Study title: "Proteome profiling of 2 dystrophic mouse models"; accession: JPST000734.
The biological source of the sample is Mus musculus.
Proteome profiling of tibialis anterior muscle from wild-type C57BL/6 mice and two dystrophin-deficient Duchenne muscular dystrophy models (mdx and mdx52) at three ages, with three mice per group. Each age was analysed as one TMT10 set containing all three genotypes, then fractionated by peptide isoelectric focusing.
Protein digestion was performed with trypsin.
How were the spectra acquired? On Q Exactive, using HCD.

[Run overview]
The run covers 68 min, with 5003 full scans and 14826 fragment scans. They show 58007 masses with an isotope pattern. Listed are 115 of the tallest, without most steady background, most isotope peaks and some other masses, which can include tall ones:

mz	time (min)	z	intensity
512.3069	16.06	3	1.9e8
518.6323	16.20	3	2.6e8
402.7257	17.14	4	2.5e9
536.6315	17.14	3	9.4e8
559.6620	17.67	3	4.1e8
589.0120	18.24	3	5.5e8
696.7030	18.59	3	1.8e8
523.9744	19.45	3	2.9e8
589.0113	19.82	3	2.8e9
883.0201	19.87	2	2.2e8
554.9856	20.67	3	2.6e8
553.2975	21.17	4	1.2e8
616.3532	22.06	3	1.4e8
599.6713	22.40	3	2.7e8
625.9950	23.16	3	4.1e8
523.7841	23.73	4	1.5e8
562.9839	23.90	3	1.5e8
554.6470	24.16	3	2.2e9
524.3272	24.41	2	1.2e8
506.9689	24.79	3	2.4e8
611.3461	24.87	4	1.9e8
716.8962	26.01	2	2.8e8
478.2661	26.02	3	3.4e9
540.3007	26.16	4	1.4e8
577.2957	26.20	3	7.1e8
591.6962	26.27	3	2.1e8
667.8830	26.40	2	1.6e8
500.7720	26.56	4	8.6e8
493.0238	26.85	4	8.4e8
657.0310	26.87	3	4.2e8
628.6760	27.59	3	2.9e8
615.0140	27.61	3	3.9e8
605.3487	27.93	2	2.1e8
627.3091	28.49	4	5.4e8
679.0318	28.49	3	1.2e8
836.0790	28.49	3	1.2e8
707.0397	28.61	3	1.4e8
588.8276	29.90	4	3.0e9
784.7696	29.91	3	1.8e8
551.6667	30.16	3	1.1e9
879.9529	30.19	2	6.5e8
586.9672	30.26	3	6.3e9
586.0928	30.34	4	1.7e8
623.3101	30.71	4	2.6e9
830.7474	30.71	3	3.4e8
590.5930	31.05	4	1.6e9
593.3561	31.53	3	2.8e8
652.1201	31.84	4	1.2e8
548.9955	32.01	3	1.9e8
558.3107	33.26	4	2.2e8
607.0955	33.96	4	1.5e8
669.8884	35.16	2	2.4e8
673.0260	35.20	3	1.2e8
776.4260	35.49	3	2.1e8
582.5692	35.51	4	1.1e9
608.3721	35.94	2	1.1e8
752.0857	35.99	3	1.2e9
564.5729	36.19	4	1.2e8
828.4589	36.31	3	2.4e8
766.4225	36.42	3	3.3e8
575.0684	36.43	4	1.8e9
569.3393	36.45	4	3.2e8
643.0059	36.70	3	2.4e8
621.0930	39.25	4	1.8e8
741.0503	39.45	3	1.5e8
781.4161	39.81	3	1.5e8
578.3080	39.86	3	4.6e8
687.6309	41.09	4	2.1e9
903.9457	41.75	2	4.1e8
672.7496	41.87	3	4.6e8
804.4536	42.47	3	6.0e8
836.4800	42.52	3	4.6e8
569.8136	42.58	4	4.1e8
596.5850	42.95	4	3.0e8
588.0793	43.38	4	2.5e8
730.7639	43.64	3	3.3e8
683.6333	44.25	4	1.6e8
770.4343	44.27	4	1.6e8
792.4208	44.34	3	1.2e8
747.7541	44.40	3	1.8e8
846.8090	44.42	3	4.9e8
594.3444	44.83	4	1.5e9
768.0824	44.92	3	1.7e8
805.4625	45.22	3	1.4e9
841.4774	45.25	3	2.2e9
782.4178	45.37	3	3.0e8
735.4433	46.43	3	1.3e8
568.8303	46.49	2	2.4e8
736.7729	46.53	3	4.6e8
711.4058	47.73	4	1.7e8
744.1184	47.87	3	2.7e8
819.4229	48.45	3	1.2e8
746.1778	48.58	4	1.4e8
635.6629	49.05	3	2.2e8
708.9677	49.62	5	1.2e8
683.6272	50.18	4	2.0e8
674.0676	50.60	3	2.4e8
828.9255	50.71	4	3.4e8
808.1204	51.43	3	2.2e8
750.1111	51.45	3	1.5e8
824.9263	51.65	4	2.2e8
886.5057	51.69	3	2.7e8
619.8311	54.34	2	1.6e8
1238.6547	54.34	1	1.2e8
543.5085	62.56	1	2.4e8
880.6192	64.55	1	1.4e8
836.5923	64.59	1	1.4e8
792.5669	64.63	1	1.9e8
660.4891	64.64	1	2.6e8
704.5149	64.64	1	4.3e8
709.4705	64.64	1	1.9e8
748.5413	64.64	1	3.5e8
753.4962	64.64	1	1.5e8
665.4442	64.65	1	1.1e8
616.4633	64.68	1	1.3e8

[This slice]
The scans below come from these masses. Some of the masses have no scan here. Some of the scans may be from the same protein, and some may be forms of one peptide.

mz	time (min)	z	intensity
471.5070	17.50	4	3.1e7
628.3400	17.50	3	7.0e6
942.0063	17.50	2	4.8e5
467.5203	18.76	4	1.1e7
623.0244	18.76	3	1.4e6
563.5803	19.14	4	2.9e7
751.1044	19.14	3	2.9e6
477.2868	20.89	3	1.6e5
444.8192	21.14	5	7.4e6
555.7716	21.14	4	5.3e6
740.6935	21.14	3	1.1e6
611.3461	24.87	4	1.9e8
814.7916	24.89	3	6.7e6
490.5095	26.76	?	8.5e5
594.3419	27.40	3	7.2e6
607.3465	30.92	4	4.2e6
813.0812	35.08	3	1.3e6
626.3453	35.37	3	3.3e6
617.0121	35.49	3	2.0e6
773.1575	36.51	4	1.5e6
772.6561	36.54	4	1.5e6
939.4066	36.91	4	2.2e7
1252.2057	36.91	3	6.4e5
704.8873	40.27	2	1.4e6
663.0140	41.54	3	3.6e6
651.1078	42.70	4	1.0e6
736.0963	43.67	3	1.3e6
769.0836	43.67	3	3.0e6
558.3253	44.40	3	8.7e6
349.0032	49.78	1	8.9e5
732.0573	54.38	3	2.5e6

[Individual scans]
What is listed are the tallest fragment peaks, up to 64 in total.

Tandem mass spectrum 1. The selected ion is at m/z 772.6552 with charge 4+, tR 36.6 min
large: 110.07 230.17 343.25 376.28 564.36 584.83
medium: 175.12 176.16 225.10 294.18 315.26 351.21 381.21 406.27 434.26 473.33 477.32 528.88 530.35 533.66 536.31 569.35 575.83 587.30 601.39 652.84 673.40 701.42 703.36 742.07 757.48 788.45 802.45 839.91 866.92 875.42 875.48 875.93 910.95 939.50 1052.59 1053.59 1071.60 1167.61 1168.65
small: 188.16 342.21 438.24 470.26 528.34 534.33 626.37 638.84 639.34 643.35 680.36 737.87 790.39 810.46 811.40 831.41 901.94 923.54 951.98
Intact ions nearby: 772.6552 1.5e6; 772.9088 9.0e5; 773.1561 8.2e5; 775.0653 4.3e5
Explained peaks: 230.17 whole tag, 110.07 immonium H, 564.36 y3+, 584.83 y9++, 343.25 b1+, 376.28 y1+, 477.32 y2+, 910.95 b16++, 1168.65 y9+, 315.26 a1+, 875.93 b15++ isotope, 701.42 y4+, 839.91 b14++, 703.36 b11++, 1167.61 b9+, 536.31 y8++, 875.48 y6+, 569.35 b3+, 351.21 y4++, 875.42 b15++, 225.10 int SH, 294.18 int VPP, 1071.60 y8+, 575.83 y9-H2O++, 652.84 b10++, 381.21 int PPVS, 788.45 y5+, 1053.59 y8-H2O+, 1052.59 b8+, 901.94 b16-H2O++, 923.54 b7+, 810.46 b6+, 626.37 b4+, 811.40 b13++, 438.24 y6++, 342.21 y4-H2O++, 737.87 b12-H2O++
Candidates:
- [TMT6plex]-LPEGPSIEDHTSEGAAVPPVSSHSTK[TMT6plex] (confidence 99%)
Protein: General transcription factor 3C polypeptide 1 (Gtf3c1, Q8K284)

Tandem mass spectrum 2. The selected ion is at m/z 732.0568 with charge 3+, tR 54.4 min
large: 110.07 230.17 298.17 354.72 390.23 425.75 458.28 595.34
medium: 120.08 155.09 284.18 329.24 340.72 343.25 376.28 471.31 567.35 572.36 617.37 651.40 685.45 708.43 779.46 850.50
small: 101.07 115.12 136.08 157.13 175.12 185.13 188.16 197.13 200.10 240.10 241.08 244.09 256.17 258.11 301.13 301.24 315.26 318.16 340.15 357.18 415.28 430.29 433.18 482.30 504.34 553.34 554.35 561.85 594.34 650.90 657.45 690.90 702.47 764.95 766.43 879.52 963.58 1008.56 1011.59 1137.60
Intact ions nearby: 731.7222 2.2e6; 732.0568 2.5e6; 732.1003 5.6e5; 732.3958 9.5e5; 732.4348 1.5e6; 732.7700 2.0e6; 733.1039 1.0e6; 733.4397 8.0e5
Explained peaks: 595.34 b3+, 390.23 b5++, 425.75 b6++, 110.07 immonium H, 230.17 whole tag, 298.17 b3++, 354.72 b4++, 458.28 b2+, 567.35 a3+, 708.43 b4+, 329.24 b1+, 779.46 b5+, 850.50 b6+, 185.13 int IA, 136.08 immonium Y, 301.13 y2-H2O+, 301.24 a1+, 482.30 b7++, 200.10 int AQ, 256.17 int IAA, 157.13 int IA-CO, 430.29 a2+, 244.09 int NE, 357.18 int ELN, 963.58 b7+, 258.11 int QE, 101.07 immonium Q, 240.10 int QE-H2O
Candidates:
- [TMT6plex]-VEHIAALAQELNELDYH (confidence 35%)
Protein: Alpha-actinin-3 (Actn3, O88990), if the peptide is right

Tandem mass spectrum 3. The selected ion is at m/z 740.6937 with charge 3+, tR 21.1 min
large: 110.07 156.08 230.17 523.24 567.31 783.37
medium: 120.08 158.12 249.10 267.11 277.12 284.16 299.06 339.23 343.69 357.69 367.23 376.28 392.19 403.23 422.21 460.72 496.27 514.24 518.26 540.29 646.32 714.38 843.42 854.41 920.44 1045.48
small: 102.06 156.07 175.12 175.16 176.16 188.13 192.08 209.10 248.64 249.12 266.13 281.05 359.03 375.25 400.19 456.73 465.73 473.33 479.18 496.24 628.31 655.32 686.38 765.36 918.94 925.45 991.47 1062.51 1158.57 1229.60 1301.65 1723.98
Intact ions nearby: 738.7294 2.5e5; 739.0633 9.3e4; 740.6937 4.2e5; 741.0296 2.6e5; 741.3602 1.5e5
Explained peaks: 110.07 immonium H, 156.08 y1+, 523.24 b7++, 567.31 b3+, 230.17 whole tag, 783.37 y6+, 1045.48 b7+, 120.08 immonium F, 496.27 b2+, 367.23 b1+, 284.16 b3++, 714.38 b4+, 422.21 b5++, 920.44 y7+, 843.42 b5+, 540.29 y4+, 392.19 y6++, 339.23 a1+, 460.72 y7++, 514.24 b7-H2O++, 357.69 b4++, 267.11 y2-H2O+, 277.12 int FE, 102.06 immonium E, 248.64 b2++, 1062.51 y9+, 209.10 int AH, 266.13 int HQ, 765.36 y6-H2O+, 655.32 y5+, 918.94 b14++, 1229.60 b9+, 686.38 a4+, 465.73 b6++, 991.47 y8+, 456.73 b6-H2O++, 496.24 y8++, 400.19 int QDR, 249.12 int FE-CO, 1158.57 b8+, 479.18 int FESD
Candidates:
- [TMT6plex]-HEAFESDLAAHQDRVEH (confidence 99%)
Protein: Alpha-actinin-3 (Actn3, O88990)

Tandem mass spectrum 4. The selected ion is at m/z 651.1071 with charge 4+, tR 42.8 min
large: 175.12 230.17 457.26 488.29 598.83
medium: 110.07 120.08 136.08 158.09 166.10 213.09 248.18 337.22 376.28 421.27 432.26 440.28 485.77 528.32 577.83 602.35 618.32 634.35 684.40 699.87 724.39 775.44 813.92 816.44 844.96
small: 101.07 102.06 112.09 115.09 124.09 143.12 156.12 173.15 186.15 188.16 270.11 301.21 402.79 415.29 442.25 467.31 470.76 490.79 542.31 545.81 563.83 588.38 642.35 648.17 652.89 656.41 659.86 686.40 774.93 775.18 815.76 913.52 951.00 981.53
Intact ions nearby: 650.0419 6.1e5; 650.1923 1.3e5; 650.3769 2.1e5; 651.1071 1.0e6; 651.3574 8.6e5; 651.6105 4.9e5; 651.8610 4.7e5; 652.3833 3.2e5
Explained peaks: 230.17 whole tag, 457.26 b6++, 488.29 y7++, 175.12 y1+, 602.35 y9++, 699.87 b11++, 440.28 b2-NH3+, 432.26 y4+, 684.40 b4-NH3+, 844.96 y14++, 816.44 y13++, 577.83 b9++, 158.09 y1-NH3+, 485.77 b7++, 618.32 y6+, 813.92 b13++, 213.09 int PD, 724.39 y11++, 120.08 immonium F, 913.52 b6+, 642.35 b10++, 415.29 int K[TMT6plex]G, 542.31 b8++, 659.86 y10++, 545.81 y8++, 301.21 b1+, 112.09 immonium R-NH3, 102.06 immonium E, 951.00 y16++, 270.11 int PDG
Candidates:
- [TMT6plex]-ARPFPDGLAEDIDK[TMT6plex]GEVSAR (confidence 99%)
Protein: Elongation factor 2 (Eef2, P58252)

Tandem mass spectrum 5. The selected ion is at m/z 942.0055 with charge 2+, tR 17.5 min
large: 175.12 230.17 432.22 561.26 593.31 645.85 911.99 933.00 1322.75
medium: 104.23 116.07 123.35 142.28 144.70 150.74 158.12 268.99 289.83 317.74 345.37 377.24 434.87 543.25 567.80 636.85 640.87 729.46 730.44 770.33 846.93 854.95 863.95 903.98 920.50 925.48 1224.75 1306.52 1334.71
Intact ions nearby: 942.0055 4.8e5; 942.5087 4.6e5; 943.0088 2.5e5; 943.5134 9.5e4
Explained peaks: 561.26 y4+, 175.12 y1+, 593.31 b3+, 645.85 y8++, 432.22 y3+, 230.17 whole tag, 933.00 parent-H2O++, 1322.75 b7+, 730.44 int DTRK[TMT6plex], 636.85 y8-H2O++, 543.25 y4-H2O+, 854.95 b10++, 377.24 b1+
Candidates:
- [TMT6plex]-FTDTRK[TMT6plex]DEQER (confidence 95%)
Protein: Elongation factor 2 (Eef2, P58252)

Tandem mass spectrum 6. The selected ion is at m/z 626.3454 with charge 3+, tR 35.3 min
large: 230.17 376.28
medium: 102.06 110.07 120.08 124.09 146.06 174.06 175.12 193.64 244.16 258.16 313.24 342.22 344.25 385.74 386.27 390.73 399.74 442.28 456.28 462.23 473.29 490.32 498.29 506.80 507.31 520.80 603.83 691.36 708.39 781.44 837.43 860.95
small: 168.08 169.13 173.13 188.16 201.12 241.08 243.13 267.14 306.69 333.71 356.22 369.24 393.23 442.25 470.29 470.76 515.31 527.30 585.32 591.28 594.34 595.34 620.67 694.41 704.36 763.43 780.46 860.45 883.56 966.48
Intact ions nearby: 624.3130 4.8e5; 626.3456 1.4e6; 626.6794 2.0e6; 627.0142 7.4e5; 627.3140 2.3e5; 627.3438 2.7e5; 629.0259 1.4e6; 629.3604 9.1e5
Explained peaks: 230.17 whole tag, 376.28 y1+, 490.32 y2+, 498.29 b2-NH3+, 520.80 b7++, 399.74 b5++, 691.36 y3-NH3+, 837.43 y4+, 781.44 b5-NH3+, 708.39 y3+, 193.64 b1++, 102.06 immonium E, 386.27 b1+, 473.29 y2-NH3+, 258.16 b2++, 390.73 b5-H2O++, 456.28 b6++, 694.41 b4-NH3+, 585.32 b8++, 966.48 y5+, 780.46 b5-H2O+, 595.34 b3-NH3+, 515.31 b2+, 356.22 b4++, 306.69 b3++, 620.67 parent-NH3+++
Candidates:
- [TMT6plex]-REPVSLEEW[Dioxidation]NK[TMT6plex] (confidence 90%)
Protein: TBC1 domain family member 15 (Tbc1d15, Q9CXF4)

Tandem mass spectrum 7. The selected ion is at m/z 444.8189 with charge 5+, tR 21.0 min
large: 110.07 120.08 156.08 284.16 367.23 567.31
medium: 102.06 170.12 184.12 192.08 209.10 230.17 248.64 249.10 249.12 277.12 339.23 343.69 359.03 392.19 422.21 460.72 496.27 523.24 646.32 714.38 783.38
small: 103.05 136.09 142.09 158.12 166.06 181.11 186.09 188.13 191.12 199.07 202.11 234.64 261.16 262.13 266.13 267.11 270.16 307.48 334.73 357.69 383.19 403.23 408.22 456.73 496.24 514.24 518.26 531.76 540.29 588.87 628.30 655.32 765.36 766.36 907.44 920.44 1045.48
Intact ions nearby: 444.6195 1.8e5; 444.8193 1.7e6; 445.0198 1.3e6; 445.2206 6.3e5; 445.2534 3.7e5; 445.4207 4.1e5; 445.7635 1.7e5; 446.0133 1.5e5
The same neutral mass as scan 3, in a different charge state and at about the same time. The peaks in common include scan 3's y1+, y4+, y5+, y6+, y6++, y7+, y7++ and y8++.
Explained peaks: 120.08 immonium F, 110.07 immonium H, 156.08 y1+, 567.31 b3+, 367.23 b1+, 284.16 b3++, 230.17 whole tag, 496.27 b2+, 102.06 immonium E, 248.64 b2++, 209.10 int AH, 422.21 b5++, 783.38 y6+, 460.72 y7++, 339.23 a1+, 249.12 int FE-CO, 523.24 b7++, 714.38 b4+, 277.12 int FE, 392.19 y6++, 184.12 b1++, 357.69 b4++, 655.32 y5+, 267.11 y2-H2O+, 514.24 b7-H2O++, 765.36 y6-H2O+, 531.76 y9++, 307.48 y7+++, 181.11 int AH-CO, 496.24 y8++, 456.73 b6-H2O++, 266.13 int HQ, 540.29 y4+, 920.44 y7+, 383.19 y6-H2O++, 1045.48 b7+, 766.36 y6-NH3+
Candidates:
- [TMT6plex]-HEAFESDLAAHQDRVEH (confidence 99%)
Protein: Alpha-actinin-3 (Actn3, O88990)

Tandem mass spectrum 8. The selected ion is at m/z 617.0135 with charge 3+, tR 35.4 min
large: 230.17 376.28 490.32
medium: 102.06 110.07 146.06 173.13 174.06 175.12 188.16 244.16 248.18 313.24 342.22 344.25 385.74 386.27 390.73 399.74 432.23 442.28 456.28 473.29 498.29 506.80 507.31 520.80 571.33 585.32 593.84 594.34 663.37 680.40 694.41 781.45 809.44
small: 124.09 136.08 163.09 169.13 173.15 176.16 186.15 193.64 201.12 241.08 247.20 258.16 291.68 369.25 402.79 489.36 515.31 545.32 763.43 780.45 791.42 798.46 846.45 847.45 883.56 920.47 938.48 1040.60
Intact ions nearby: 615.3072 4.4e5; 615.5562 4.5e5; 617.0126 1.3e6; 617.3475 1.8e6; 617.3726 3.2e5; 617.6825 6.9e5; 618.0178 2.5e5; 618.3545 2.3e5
Compared with scan 6, this peptide measures about 28.00 Da lighter. Shared peaks include that scan's b2+, b2++, b5++, b6++, b7++, b8++, y1+ and y2+. Shifted by that mass: that scan's y3+ to 680.40, y4+ to 809.44, y5+ to 938.48.
Explained peaks: 230.17 whole tag, 490.32 y2+, 376.28 y1+, 520.80 b7++, 399.74 b5++, 498.29 b2-NH3+, 680.40 y3+, 473.29 y2-NH3+, 390.73 b5-H2O++, 456.28 b6++, 102.06 immonium E, 386.27 b1+, 585.32 b8++, 809.44 y4+, 663.37 y3-NH3+, 781.45 b5-NH3+, 694.41 b4-NH3+, 258.16 b2++, 1040.60 b7+, 515.31 b2+, 780.45 b5-H2O+, 798.46 b5+, 193.64 b1++, 920.47 y5-H2O+, 938.48 y5+, 791.42 y4-H2O+
Candidates:
- [TMT6plex]-REPVSLEEW[Trp->Kynurenin]NK[TMT6plex] (confidence 90%)
Protein: TBC1 domain family member 15 (Tbc1d15, Q9CXF4)

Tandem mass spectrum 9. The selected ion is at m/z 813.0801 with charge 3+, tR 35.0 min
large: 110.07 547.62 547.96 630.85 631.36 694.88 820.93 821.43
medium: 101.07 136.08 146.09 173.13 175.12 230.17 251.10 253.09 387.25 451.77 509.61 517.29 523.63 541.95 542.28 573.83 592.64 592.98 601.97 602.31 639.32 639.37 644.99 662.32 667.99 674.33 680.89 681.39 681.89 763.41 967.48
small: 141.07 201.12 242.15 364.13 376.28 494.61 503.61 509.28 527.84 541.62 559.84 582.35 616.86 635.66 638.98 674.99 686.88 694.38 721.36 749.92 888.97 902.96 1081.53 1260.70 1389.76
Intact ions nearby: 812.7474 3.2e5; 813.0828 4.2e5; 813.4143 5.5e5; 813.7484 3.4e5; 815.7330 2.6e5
Explained peaks: 694.88 b8++, 110.07 immonium H, 631.36 b7++ isotope, 630.85 b7++, 821.43 b10++ isotope, 820.93 b10++, 451.77 b4++, 230.17 whole tag, 517.29 b5++, 573.83 b6++, 101.07 immonium Q, 136.08 immonium Y, 387.25 b3++, 763.41 b9++, 1260.70 b7+, 242.15 y2-H2O+
Candidates:
- [TMT6plex]-GK[TMT6plex]EEMLNQHDYESASLQ (confidence 90%)
Protein: Alpha-actinin-3 (Actn3, O88990)

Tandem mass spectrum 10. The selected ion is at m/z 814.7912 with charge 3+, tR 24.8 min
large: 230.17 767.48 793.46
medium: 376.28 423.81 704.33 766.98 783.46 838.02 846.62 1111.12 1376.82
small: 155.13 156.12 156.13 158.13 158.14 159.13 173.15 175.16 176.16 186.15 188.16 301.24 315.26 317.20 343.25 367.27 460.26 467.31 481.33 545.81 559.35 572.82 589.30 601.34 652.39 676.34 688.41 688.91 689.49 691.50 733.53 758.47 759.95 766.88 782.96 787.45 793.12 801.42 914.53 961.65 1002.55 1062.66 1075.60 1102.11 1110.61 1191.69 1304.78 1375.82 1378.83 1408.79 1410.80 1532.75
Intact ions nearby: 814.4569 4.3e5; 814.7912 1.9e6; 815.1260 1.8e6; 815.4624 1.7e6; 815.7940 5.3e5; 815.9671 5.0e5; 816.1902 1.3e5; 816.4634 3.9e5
Explained peaks: 793.46 parent-CH4SO+++, 230.17 whole tag, 704.33 b4+, 423.81 y3++, 376.28 y1+, 846.62 y3+, 733.53 y2+, 317.20 b1+, 589.30 b3+, 1532.75 b10-CH4SO+, 460.26 b2+, 367.27 y2++, 676.34 a4+, 961.65 y4+, 481.33 y4++
Candidates:
- [TMT6plex]-SE[Methyl]EDM[Oxidation]K[TMT6plex]GSEDLK[TMT6plex]K[TMT6plex] (confidence 85%)
Protein: Myoglobin (Mb, P04247)

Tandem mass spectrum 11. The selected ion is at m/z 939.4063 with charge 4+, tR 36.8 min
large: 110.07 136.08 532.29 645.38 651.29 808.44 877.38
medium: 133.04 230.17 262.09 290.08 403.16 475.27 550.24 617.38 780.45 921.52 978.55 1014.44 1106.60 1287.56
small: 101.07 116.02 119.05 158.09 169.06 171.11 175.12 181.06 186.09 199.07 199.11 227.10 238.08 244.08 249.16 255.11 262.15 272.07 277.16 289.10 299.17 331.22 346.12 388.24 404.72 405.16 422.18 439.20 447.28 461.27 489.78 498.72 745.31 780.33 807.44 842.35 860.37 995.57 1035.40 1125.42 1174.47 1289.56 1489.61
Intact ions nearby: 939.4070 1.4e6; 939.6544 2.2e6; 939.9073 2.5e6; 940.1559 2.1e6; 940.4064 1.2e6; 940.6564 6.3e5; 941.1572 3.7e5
Explained peaks: 645.38 b5+, 808.44 b6+, 877.38 y8+, 136.08 immonium Y, 532.29 b4+, 651.29 y6+, 110.07 immonium H, 921.52 b7+, 617.38 a5+, 133.04 immonium C(cam), 978.55 b8+, 780.45 a6+, 290.08 int C[Carbamidomethyl]E, 1014.44 y9+, 550.24 y5+, 475.27 b3+, 1106.60 b9+, 262.09 int C[Carbamidomethyl]E-CO, 403.16 int C[Carbamidomethyl]EL, 230.17 whole tag, 1287.56 y11+, 186.09 int GQ, 175.12 y1+, 272.07 int C[Carbamidomethyl]E-H2O, 780.33 y7+, 171.11 int GL, 331.22 b1+, 227.10 int PE, 199.11 int PE-CO, 101.07 immonium Q, 346.12 int GQC[Carbamidomethyl], 405.16 y3-NH3+, 439.20 y8++, 1489.61 y13+, 249.16 int LY-CO, 299.17 int LGQ, 842.35 y15++, 289.10 int QC[Carbamidomethyl], 447.28 a3+, 388.24 b2+, 1174.47 y10+, 1035.40 y18-NH3++, 158.09 y1-NH3+, 277.16 int LY, 422.18 y3+, 498.72 y9-H2O++, 262.15 y2+, 745.31 y13++
Candidates:
- [TMT6plex]-TGSGLYLGQC[Carbamidomethyl]ELC[Carbamidomethyl]EC[Carbamidomethyl]NGHSDLC[Carbamidomethyl]HPETGAC[Carbamidomethyl]SR (confidence 99%)
Protein: Basement membrane-specific heparan sulfate proteoglycan core protein (Hspg2, Q05793)

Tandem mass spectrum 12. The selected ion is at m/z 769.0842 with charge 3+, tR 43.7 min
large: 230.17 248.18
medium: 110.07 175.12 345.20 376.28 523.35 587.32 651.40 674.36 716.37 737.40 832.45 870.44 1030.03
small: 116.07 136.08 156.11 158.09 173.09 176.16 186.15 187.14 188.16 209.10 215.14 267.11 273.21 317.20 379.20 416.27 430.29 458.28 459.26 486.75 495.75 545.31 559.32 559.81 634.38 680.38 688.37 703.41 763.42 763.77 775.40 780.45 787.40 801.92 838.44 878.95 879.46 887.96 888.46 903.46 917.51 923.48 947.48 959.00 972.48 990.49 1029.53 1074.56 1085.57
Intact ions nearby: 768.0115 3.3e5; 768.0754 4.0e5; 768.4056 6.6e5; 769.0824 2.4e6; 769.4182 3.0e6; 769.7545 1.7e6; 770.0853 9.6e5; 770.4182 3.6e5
Explained peaks: 230.17 whole tag, 110.07 immonium H, 376.28 y1+, 523.35 y2+, 674.36 b4+, 651.40 y3+, 780.45 y4+, 972.48 b7-H2O+, 545.31 b3+, 990.49 b7+, 903.46 b6+, 917.51 y5+, 775.40 b5+, 317.20 b1+, 634.38 y3-NH3+, 459.26 y5++, 1085.57 b8-H2O+, 416.27 b2+
Candidates:
- [TMT6plex]-SVEETQSLLTAHEQFK[TMT6plex] (confidence 99%)
Protein: Alpha-actinin-3 (Actn3, O88990)

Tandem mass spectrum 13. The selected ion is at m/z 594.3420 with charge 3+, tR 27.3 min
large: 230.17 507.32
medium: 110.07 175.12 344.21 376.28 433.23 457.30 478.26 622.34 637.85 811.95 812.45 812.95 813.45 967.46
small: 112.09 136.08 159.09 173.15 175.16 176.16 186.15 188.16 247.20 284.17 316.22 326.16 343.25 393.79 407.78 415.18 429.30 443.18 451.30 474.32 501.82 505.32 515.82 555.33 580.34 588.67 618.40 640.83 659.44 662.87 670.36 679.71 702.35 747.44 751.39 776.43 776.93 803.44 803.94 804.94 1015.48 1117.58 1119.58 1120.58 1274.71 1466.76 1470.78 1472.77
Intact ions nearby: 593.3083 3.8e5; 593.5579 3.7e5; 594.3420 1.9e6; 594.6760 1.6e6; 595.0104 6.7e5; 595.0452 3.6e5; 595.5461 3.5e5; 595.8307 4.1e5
Explained peaks: 230.17 whole tag, 507.32 y2+, 637.85 b7++, 344.21 b1+, 376.28 y1+, 457.30 b2+, 967.46 y6+, 622.34 y3+, 751.39 y4+, 407.78 b3++, 429.30 a2+, 515.82 b5++, 316.22 a1+, 1274.71 b7+, 662.87 y7++, 580.34 b6++, 588.67 parent-NH3+++, 451.30 b4++
Candidates:
- [TMT6plex]-NLK[TMT6plex]SEEDMK[TMT6plex] (confidence 99%)
Protein: Myoglobin (Mb, P04247)

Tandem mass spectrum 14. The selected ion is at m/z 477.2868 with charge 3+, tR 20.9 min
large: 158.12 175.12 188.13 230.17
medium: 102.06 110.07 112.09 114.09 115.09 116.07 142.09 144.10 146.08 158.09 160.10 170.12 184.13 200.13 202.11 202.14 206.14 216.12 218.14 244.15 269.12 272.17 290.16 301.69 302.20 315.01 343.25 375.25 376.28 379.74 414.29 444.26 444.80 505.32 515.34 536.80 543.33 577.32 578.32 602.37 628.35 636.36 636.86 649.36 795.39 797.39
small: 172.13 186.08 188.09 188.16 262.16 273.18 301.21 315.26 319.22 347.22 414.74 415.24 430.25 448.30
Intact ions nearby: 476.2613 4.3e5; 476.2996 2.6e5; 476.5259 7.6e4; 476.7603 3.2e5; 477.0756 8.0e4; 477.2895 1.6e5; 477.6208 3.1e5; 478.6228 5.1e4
Explained peaks: 230.17 whole tag, 602.37 y3+, 376.28 y1+, 543.33 b3+, 102.06 immonium E, 414.29 b2+, 343.25 b1+, 244.15 y2-H2O++, 444.26 y5++, 379.74 y4++, 112.09 immonium R-NH3, 505.32 y2+, 301.69 y3++, 515.34 a3+, 315.26 a1+, 414.74 b5++
Candidates:
- [TMT6plex]-LAEERPEK[TMT6plex] (confidence 99%)
Protein: Nuclear speckle splicing regulatory protein 1 (Nsrp1, Q5NCR9)

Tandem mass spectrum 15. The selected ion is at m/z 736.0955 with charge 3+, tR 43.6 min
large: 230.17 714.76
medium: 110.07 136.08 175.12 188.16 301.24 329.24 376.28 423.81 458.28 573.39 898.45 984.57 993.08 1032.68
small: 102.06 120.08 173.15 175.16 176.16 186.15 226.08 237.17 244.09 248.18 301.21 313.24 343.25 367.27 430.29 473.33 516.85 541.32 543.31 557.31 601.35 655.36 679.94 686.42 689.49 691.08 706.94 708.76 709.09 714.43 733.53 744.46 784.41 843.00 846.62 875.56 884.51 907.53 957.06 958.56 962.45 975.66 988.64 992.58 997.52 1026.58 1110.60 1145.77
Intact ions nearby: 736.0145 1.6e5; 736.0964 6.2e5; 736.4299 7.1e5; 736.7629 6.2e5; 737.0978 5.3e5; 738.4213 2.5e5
Explained peaks: 230.17 whole tag, 714.76 parent-CH4SO+++, 376.28 y1+, 329.24 b1+, 301.24 a1+, 458.28 b2+, 1032.68 y5+, 898.45 b6-CH4SO+, 423.81 y3++, 573.39 y6++, 516.85 y5++, 997.52 b7-CH4SO+, 733.53 y2+, 430.29 a2+, 1145.77 y6+, 655.36 b4-CH4SO+, 784.41 b5-CH4SO+, 846.62 y3+, 541.32 b3-CH4SO+, 367.27 y2++, 679.94 y8++, 1110.60 b8-CH4SO+, 744.46 y9++, 102.06 immonium E, 975.66 y4+, 962.45 b6+
Candidates:
- [TMT6plex]-VEM[Oxidation]NENVLGELK[TMT6plex]K[TMT6plex] (confidence 99%)
Protein: Ectopic P granules protein 5 homolog (Epg5, Q80TA9)

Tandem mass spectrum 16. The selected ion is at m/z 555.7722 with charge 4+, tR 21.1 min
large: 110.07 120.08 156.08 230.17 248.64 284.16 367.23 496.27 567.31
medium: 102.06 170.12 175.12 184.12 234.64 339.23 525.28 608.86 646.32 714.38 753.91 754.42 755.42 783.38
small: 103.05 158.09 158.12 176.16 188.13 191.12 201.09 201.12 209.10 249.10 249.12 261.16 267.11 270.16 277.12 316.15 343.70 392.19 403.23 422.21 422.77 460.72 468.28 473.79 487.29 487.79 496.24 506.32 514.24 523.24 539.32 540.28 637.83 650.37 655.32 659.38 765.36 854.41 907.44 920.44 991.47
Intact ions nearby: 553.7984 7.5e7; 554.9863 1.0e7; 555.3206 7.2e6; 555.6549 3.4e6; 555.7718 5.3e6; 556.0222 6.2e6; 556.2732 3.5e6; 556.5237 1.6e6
Same neutral mass as scan 3, at another charge and at about the same time. The peaks in common include scan 3's y4+, y5+, y6+, y6++, y7+, y7++, y8+ and y8++.
Explained peaks: 120.08 immonium F, 110.07 immonium H, 367.23 b1+, 567.31 b3+, 496.27 b2+, 284.16 b3++, 248.64 b2++, 156.08 y1+, 230.17 whole tag, 102.06 immonium E, 783.38 y6+, 339.23 a1+, 184.12 b1++, 714.38 b4+, 920.44 y7+, 460.72 y7++, 277.12 int FE, 249.12 int FE-CO, 991.47 y8+, 655.32 y5+, 209.10 int AH, 267.11 y2-H2O+, 765.36 y6-H2O+, 523.24 b7++, 201.09 int EA, 422.21 b5++, 468.28 a2+, 392.19 y6++, 496.24 y8++, 539.32 a3+, 316.15 int SDL, 514.24 b7-H2O++, 540.28 y4+
Candidates:
- [TMT6plex]-HEAFESDLAAHQDRVEH (confidence 99%)
Protein: Alpha-actinin-3 (Actn3, O88990)

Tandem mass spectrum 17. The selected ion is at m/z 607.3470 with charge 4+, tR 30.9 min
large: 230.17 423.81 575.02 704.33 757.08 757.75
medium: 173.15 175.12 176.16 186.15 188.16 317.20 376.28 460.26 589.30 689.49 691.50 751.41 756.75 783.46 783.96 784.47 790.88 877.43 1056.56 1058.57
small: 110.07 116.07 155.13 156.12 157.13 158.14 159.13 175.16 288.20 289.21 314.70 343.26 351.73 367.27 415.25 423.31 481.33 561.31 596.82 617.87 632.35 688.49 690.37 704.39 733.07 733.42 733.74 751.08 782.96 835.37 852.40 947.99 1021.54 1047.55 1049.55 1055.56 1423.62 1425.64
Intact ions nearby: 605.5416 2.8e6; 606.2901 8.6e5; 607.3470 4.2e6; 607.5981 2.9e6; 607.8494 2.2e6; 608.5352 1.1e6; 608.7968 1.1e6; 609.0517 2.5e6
Against scan 10, this peptide measures about 15.99 Da lighter. The peaks in common include scan 10's b1+, b2+, b3+, b4+, y1+, y2++, y3++ and y4++.
Explained peaks: 230.17 whole tag, 423.81 y3++, 704.33 b4+, 575.02 y9+++, 376.28 y1+, 790.88 b10++, 317.20 b1+, 589.30 b3+, 460.26 b2+, 617.87 y7++, 481.33 y4++, 289.21 a1+, 596.82 b6++, 561.31 a3+, 367.27 y2++, 835.37 b5+
Candidates:
- [TMT6plex]-SE[Methyl]EDMK[TMT6plex]GSEDLK[TMT6plex]K[TMT6plex] (confidence 85%)
- [TMT6plex]-SEE[Methyl]DMK[TMT6plex]GSEDLK[TMT6plex]K[TMT6plex] (confidence 5%)
Protein: Myoglobin (Mb, P04247)

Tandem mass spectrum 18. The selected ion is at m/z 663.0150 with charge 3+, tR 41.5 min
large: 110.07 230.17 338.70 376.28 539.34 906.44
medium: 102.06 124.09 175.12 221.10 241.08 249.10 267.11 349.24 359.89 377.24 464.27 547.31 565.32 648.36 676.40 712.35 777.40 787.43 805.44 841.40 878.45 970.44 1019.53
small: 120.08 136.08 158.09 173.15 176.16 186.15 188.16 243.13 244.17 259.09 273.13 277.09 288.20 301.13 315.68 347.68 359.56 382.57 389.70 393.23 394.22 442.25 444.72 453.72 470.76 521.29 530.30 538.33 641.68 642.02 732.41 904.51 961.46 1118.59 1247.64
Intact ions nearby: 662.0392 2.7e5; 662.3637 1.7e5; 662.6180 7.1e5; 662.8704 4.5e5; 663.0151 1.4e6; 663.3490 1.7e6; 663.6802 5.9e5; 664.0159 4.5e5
Explained peaks: 539.34 y2+, 230.17 whole tag, 376.28 y1+, 110.07 immonium H, 906.44 b6-CH4SO+, 338.70 y3++, 676.40 y3+, 102.06 immonium E, 777.40 b5-CH4SO+, 565.32 b3+, 1019.53 b7-CH4SO+, 349.24 a1+, 805.44 y4+, 970.44 b6+, 249.10 int EH-H2O, 547.31 b3-H2O+, 377.24 b1+, 267.11 int EH, 648.36 b4-CH4SO+, 712.35 b4+, 241.08 int EE-H2O, 787.43 y4-H2O+, 464.27 b2+, 841.40 b5+, 301.13 int HY, 120.08 immonium F, 642.02 parent-CH4SO+++ isotope, 904.51 y5+, 259.09 int EE, 394.22 y4-H2O++, 1118.59 b8-CH4SO+, 136.08 immonium Y, 1247.64 b9-CH4SO+, 273.13 int HY-CO, 243.13 int EL, 641.68 parent-CH4SO+++, 277.09 int M[Oxidation]E
Candidates:
- [TMT6plex]-FSTM[Oxidation]EELVEHYK[TMT6plex] (confidence 99%)
Protein: SH2/SH3 adapter protein Nck1 (Nck1, Q99M51)

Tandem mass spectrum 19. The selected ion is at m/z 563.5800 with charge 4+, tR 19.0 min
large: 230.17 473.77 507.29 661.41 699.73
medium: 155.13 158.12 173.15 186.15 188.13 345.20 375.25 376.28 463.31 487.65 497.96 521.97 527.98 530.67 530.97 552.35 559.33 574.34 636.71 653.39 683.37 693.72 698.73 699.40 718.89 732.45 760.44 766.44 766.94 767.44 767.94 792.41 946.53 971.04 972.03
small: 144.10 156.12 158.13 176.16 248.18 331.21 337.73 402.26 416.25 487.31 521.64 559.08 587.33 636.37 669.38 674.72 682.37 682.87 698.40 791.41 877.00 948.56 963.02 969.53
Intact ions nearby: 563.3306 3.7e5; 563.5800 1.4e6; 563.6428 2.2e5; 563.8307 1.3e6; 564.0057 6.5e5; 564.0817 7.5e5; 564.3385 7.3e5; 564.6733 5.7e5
Explained peaks: 230.17 whole tag, 473.77 b4++, 661.41 y4+, 507.29 b7+++, 653.39 y8++, 376.28 y1+, 463.31 y2+, 345.20 b1+, 530.97 b8+++, 559.33 parent-NH3++++, 732.45 y5+, 760.44 b7++, 574.34 int SK[TMT6plex]E, 636.71 y11+++ isotope, 946.53 b4+, 559.08 parent-H2O++++, 416.25 b3++, 636.37 y11+++, 331.21 y4++
Candidates:
- [TMT6plex]-DK[TMT6plex]EDSK[TMT6plex]EAPTSK[TMT6plex] (confidence 99%)
Protein: Triadin (Trdn, E9Q9K5)

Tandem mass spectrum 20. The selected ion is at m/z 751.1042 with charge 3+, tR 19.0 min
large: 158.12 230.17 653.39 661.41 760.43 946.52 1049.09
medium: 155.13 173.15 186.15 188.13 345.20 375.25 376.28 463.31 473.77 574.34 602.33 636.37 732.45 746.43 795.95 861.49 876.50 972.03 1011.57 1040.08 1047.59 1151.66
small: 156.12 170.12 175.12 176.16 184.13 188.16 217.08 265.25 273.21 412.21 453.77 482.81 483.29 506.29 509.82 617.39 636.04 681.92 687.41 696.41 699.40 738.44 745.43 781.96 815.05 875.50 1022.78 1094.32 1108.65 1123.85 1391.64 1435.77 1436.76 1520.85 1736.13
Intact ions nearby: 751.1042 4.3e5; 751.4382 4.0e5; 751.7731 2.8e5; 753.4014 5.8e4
Same neutral mass as scan 19, in a different charge state and at about the same time. Shared peaks include scan 19's b4++, b7++, y1+, y2+, y4+, y5+, y8++ and y11+++.
Explained peaks: 230.17 whole tag, 653.39 y8++, 661.41 y4+, 946.52 b4+, 760.43 b7++, 376.28 y1+, 636.37 y11+++, 732.45 y5+, 473.77 b4++, 602.33 int K[TMT6plex]ED, 795.95 b8++, 861.49 y6+, 345.20 b1+, 574.34 int SK[TMT6plex]E, 463.31 y2+, 687.41 b6-NH3++, 745.43 parent-NH3+++
Candidates:
- [TMT6plex]-DK[TMT6plex]EDSK[TMT6plex]EAPTSK[TMT6plex] (confidence 99%)
Protein: Triadin (Trdn, E9Q9K5)

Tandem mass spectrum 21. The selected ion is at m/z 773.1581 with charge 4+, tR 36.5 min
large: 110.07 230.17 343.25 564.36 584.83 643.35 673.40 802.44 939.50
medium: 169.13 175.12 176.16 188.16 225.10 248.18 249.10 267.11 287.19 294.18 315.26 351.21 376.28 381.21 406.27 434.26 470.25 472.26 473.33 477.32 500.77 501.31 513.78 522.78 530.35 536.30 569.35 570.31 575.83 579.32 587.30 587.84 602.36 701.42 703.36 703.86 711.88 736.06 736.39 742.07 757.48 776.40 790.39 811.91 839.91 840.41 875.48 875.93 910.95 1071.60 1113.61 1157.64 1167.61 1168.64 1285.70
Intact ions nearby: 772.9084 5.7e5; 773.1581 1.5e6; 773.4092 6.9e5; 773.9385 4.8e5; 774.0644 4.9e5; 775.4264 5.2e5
Explained peaks: 230.17 whole tag, 110.07 immonium H, 584.83 y9++, 343.25 b1+, 564.36 y3+, 376.28 y1+, 477.32 y2+, 315.26 a1+, 910.95 b16++, 294.18 int VPP, 840.41 b14++ isotope, 575.83 y9-H2O++, 1167.61 b9+, 839.91 b14++, 875.48 y6+, 701.42 y4+, 536.30 y8++, 703.86 b11++ isotope, 703.36 b11++, 569.35 b3+, 381.21 int PPVS, 351.21 y4++, 1071.60 y8+
Candidates:
- [TMT6plex]-LPEGPSIEDHTSEGAAVPPVSSHSTK[TMT6plex] isolated at M+2 (confidence 90%)
- [TMT6plex]-LPEGPSEIDHTSEGAAVPPVSSHSTK[TMT6plex] isolated at M+2 (confidence 5%)
Protein: General transcription factor 3C polypeptide 1 (Gtf3c1, Q8K284)

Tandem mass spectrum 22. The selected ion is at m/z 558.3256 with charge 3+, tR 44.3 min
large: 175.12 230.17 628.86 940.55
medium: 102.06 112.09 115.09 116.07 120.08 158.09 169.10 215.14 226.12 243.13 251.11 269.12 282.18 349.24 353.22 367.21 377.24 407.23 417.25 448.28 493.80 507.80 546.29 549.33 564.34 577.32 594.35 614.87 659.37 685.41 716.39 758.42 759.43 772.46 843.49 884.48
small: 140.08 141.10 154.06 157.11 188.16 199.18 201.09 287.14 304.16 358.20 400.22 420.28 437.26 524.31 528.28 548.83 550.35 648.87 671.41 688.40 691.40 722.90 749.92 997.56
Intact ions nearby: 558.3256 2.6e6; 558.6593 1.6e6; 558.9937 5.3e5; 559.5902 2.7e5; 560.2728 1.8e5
Explained peaks: 175.12 y1+, 628.86 b9++, 230.17 whole tag, 940.55 y8+, 448.28 b2+, 417.25 y3+, 716.39 b4-NH3+, 577.32 b3+, 112.09 immonium R-NH3, 659.37 y5+, 377.24 b1+, 407.23 b5-NH3++, 367.21 b4++, 158.09 y1-NH3+, 102.06 immonium E, 546.29 y4+, 564.34 b8++, 169.10 int PA, 243.13 int LE, 884.48 b6-NH3+, 120.08 immonium F, 282.18 int PAL, 772.46 y6+, 507.80 b7++, 549.33 a3+, 843.49 y7+, 349.24 a1+, 215.14 int LE-CO, 685.41 b10++, 287.14 y2-NH3+, 749.92 b11++, 304.16 y2+, 157.11 y1-H2O+, 141.10 int PA-CO, 201.09 int AE, 524.31 int PALLE, 400.22 y3-NH3+, 420.28 a2+, 997.56 b7-NH3+, 648.87 y11++, 548.83 y9++, 528.28 y4-H2O+
Candidates:
- [TMT6plex]-FAERPALLELER (confidence 99%)
Protein: Protein phosphatase 1 regulatory subunit 12C (Ppp1r12c, Q3UMT1)

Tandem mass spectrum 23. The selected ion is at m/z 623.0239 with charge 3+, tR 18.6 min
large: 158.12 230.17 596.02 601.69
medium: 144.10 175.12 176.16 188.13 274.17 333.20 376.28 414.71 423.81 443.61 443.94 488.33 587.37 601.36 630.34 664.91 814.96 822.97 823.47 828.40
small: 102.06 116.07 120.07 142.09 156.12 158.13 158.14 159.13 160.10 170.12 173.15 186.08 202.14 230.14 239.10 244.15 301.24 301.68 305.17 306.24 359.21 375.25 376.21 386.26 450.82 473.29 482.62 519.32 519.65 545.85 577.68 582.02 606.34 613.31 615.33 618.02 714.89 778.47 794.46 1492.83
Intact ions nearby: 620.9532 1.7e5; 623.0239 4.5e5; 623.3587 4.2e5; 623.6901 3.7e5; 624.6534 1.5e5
Explained peaks: 601.69 parent-CH4SO+++, 230.17 whole tag, 488.33 y4++, 828.40 b5-CH4SO+, 376.28 y1+, 423.81 y3++, 630.34 b3+, 102.06 immonium E, 359.21 b1+, 613.31 b3-NH3+, 545.85 y5++
Candidates:
- [TMT6plex]-ERDM[Oxidation]DELK[TMT6plex]K[TMT6plex] (confidence 90%)
Protein: Sodium/potassium-transporting ATPase subunit alpha-1 (Atp1a1, Q8VDN2)

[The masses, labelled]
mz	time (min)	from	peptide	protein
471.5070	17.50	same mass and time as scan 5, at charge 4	[TMT6plex]-FTDTRK[TMT6plex]DEQER	Eef2
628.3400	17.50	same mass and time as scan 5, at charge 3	[TMT6plex]-FTDTRK[TMT6plex]DEQER	Eef2
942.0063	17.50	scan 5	[TMT6plex]-FTDTRK[TMT6plex]DEQER	Eef2
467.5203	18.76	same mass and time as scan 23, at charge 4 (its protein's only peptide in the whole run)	[TMT6plex]-ERDM[Oxidation]DELK[TMT6plex]K[TMT6plex]	Atp1a1 (rests on one peptide)
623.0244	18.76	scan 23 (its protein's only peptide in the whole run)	[TMT6plex]-ERDM[Oxidation]DELK[TMT6plex]K[TMT6plex]	Atp1a1 (rests on one peptide)
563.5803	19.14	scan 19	[TMT6plex]-DK[TMT6plex]EDSK[TMT6plex]EAPTSK[TMT6plex]	Trdn
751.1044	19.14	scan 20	[TMT6plex]-DK[TMT6plex]EDSK[TMT6plex]EAPTSK[TMT6plex]	Trdn
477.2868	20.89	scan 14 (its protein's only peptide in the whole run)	[TMT6plex]-LAEERPEK[TMT6plex]	Nsrp1 (rests on one peptide)
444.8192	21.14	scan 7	[TMT6plex]-HEAFESDLAAHQDRVEH	Actn3
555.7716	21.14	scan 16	[TMT6plex]-HEAFESDLAAHQDRVEH	Actn3
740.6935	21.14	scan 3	[TMT6plex]-HEAFESDLAAHQDRVEH	Actn3
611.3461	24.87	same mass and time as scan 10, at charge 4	[TMT6plex]-SE[Methyl]EDM[Oxidation]K[TMT6plex]GSEDLK[TMT6plex]K[TMT6plex]	Mb
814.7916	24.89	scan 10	[TMT6plex]-SE[Methyl]EDM[Oxidation]K[TMT6plex]GSEDLK[TMT6plex]K[TMT6plex]	Mb
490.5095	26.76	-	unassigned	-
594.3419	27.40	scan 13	[TMT6plex]-NLK[TMT6plex]SEEDMK[TMT6plex]	Mb
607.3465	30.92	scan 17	[TMT6plex]-SE[Methyl]EDMK[TMT6plex]GSEDLK[TMT6plex]K[TMT6plex] (site uncertain)	Mb
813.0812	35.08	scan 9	[TMT6plex]-GK[TMT6plex]EEMLNQHDYESASLQ	Actn3
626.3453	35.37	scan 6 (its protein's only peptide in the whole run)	[TMT6plex]-REPVSLEEW[Dioxidation]NK[TMT6plex]	Tbc1d15 (rests on one peptide)
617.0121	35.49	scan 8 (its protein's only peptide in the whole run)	[TMT6plex]-REPVSLEEW[Trp->Kynurenin]NK[TMT6plex]	Tbc1d15 (rests on one peptide)
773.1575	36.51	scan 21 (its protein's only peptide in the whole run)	[TMT6plex]-LPEGPSIEDHTSEGAAVPPVSSHSTK[TMT6plex] isolated at M+2	Gtf3c1 (rests on one peptide)
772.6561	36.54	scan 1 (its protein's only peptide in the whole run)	[TMT6plex]-LPEGPSIEDHTSEGAAVPPVSSHSTK[TMT6plex]	Gtf3c1 (rests on one peptide)
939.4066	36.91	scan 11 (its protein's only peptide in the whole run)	[TMT6plex]-TGSGLYLGQC[Carbamidomethyl]ELC[Carbamidomethyl]EC[Carbamidomethyl]NGHSDLC[Carbamidomethyl]HPETGAC[Carbamidomethyl]SR	Hspg2 (rests on one peptide)
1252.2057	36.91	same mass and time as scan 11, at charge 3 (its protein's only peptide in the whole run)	[TMT6plex]-TGSGLYLGQC[Carbamidomethyl]ELC[Carbamidomethyl]EC[Carbamidomethyl]NGHSDLC[Carbamidomethyl]HPETGAC[Carbamidomethyl]SR	Hspg2 (rests on one peptide)
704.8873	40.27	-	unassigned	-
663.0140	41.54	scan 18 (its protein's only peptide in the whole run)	[TMT6plex]-FSTM[Oxidation]EELVEHYK[TMT6plex]	Nck1 (rests on one peptide)
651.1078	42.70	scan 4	[TMT6plex]-ARPFPDGLAEDIDK[TMT6plex]GEVSAR	Eef2
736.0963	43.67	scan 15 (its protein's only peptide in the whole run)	[TMT6plex]-VEM[Oxidation]NENVLGELK[TMT6plex]K[TMT6plex]	Epg5 (rests on one peptide)
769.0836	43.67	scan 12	[TMT6plex]-SVEETQSLLTAHEQFK[TMT6plex]	Actn3
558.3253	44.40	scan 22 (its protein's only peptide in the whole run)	[TMT6plex]-FAERPALLELER	Ppp1r12c (rests on one peptide)
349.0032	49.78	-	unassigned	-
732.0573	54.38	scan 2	[TMT6plex]-VEHIAALAQELNELDYH (only a guess)	Actn3, if the peptide is right

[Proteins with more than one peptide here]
- Scans 3, 7, 9, 12 and 16: 3 peptides of Alpha-actinin-3 (Actn3, O88990). These scans cover residues 425-441, 450-466 and 553-568 of its 900 residues. Scan 2 may belong here too.
- Scans 4 and 5: 2 peptides of Elongation factor 2 (Eef2, P58252). These scans cover residues 56-66 and 606-625 of its 858 residues.
- Scans 10, 13 and 17: 2 peptides of Myoglobin (Mb, P04247). These scans cover residues 49-64 of its 154 residues.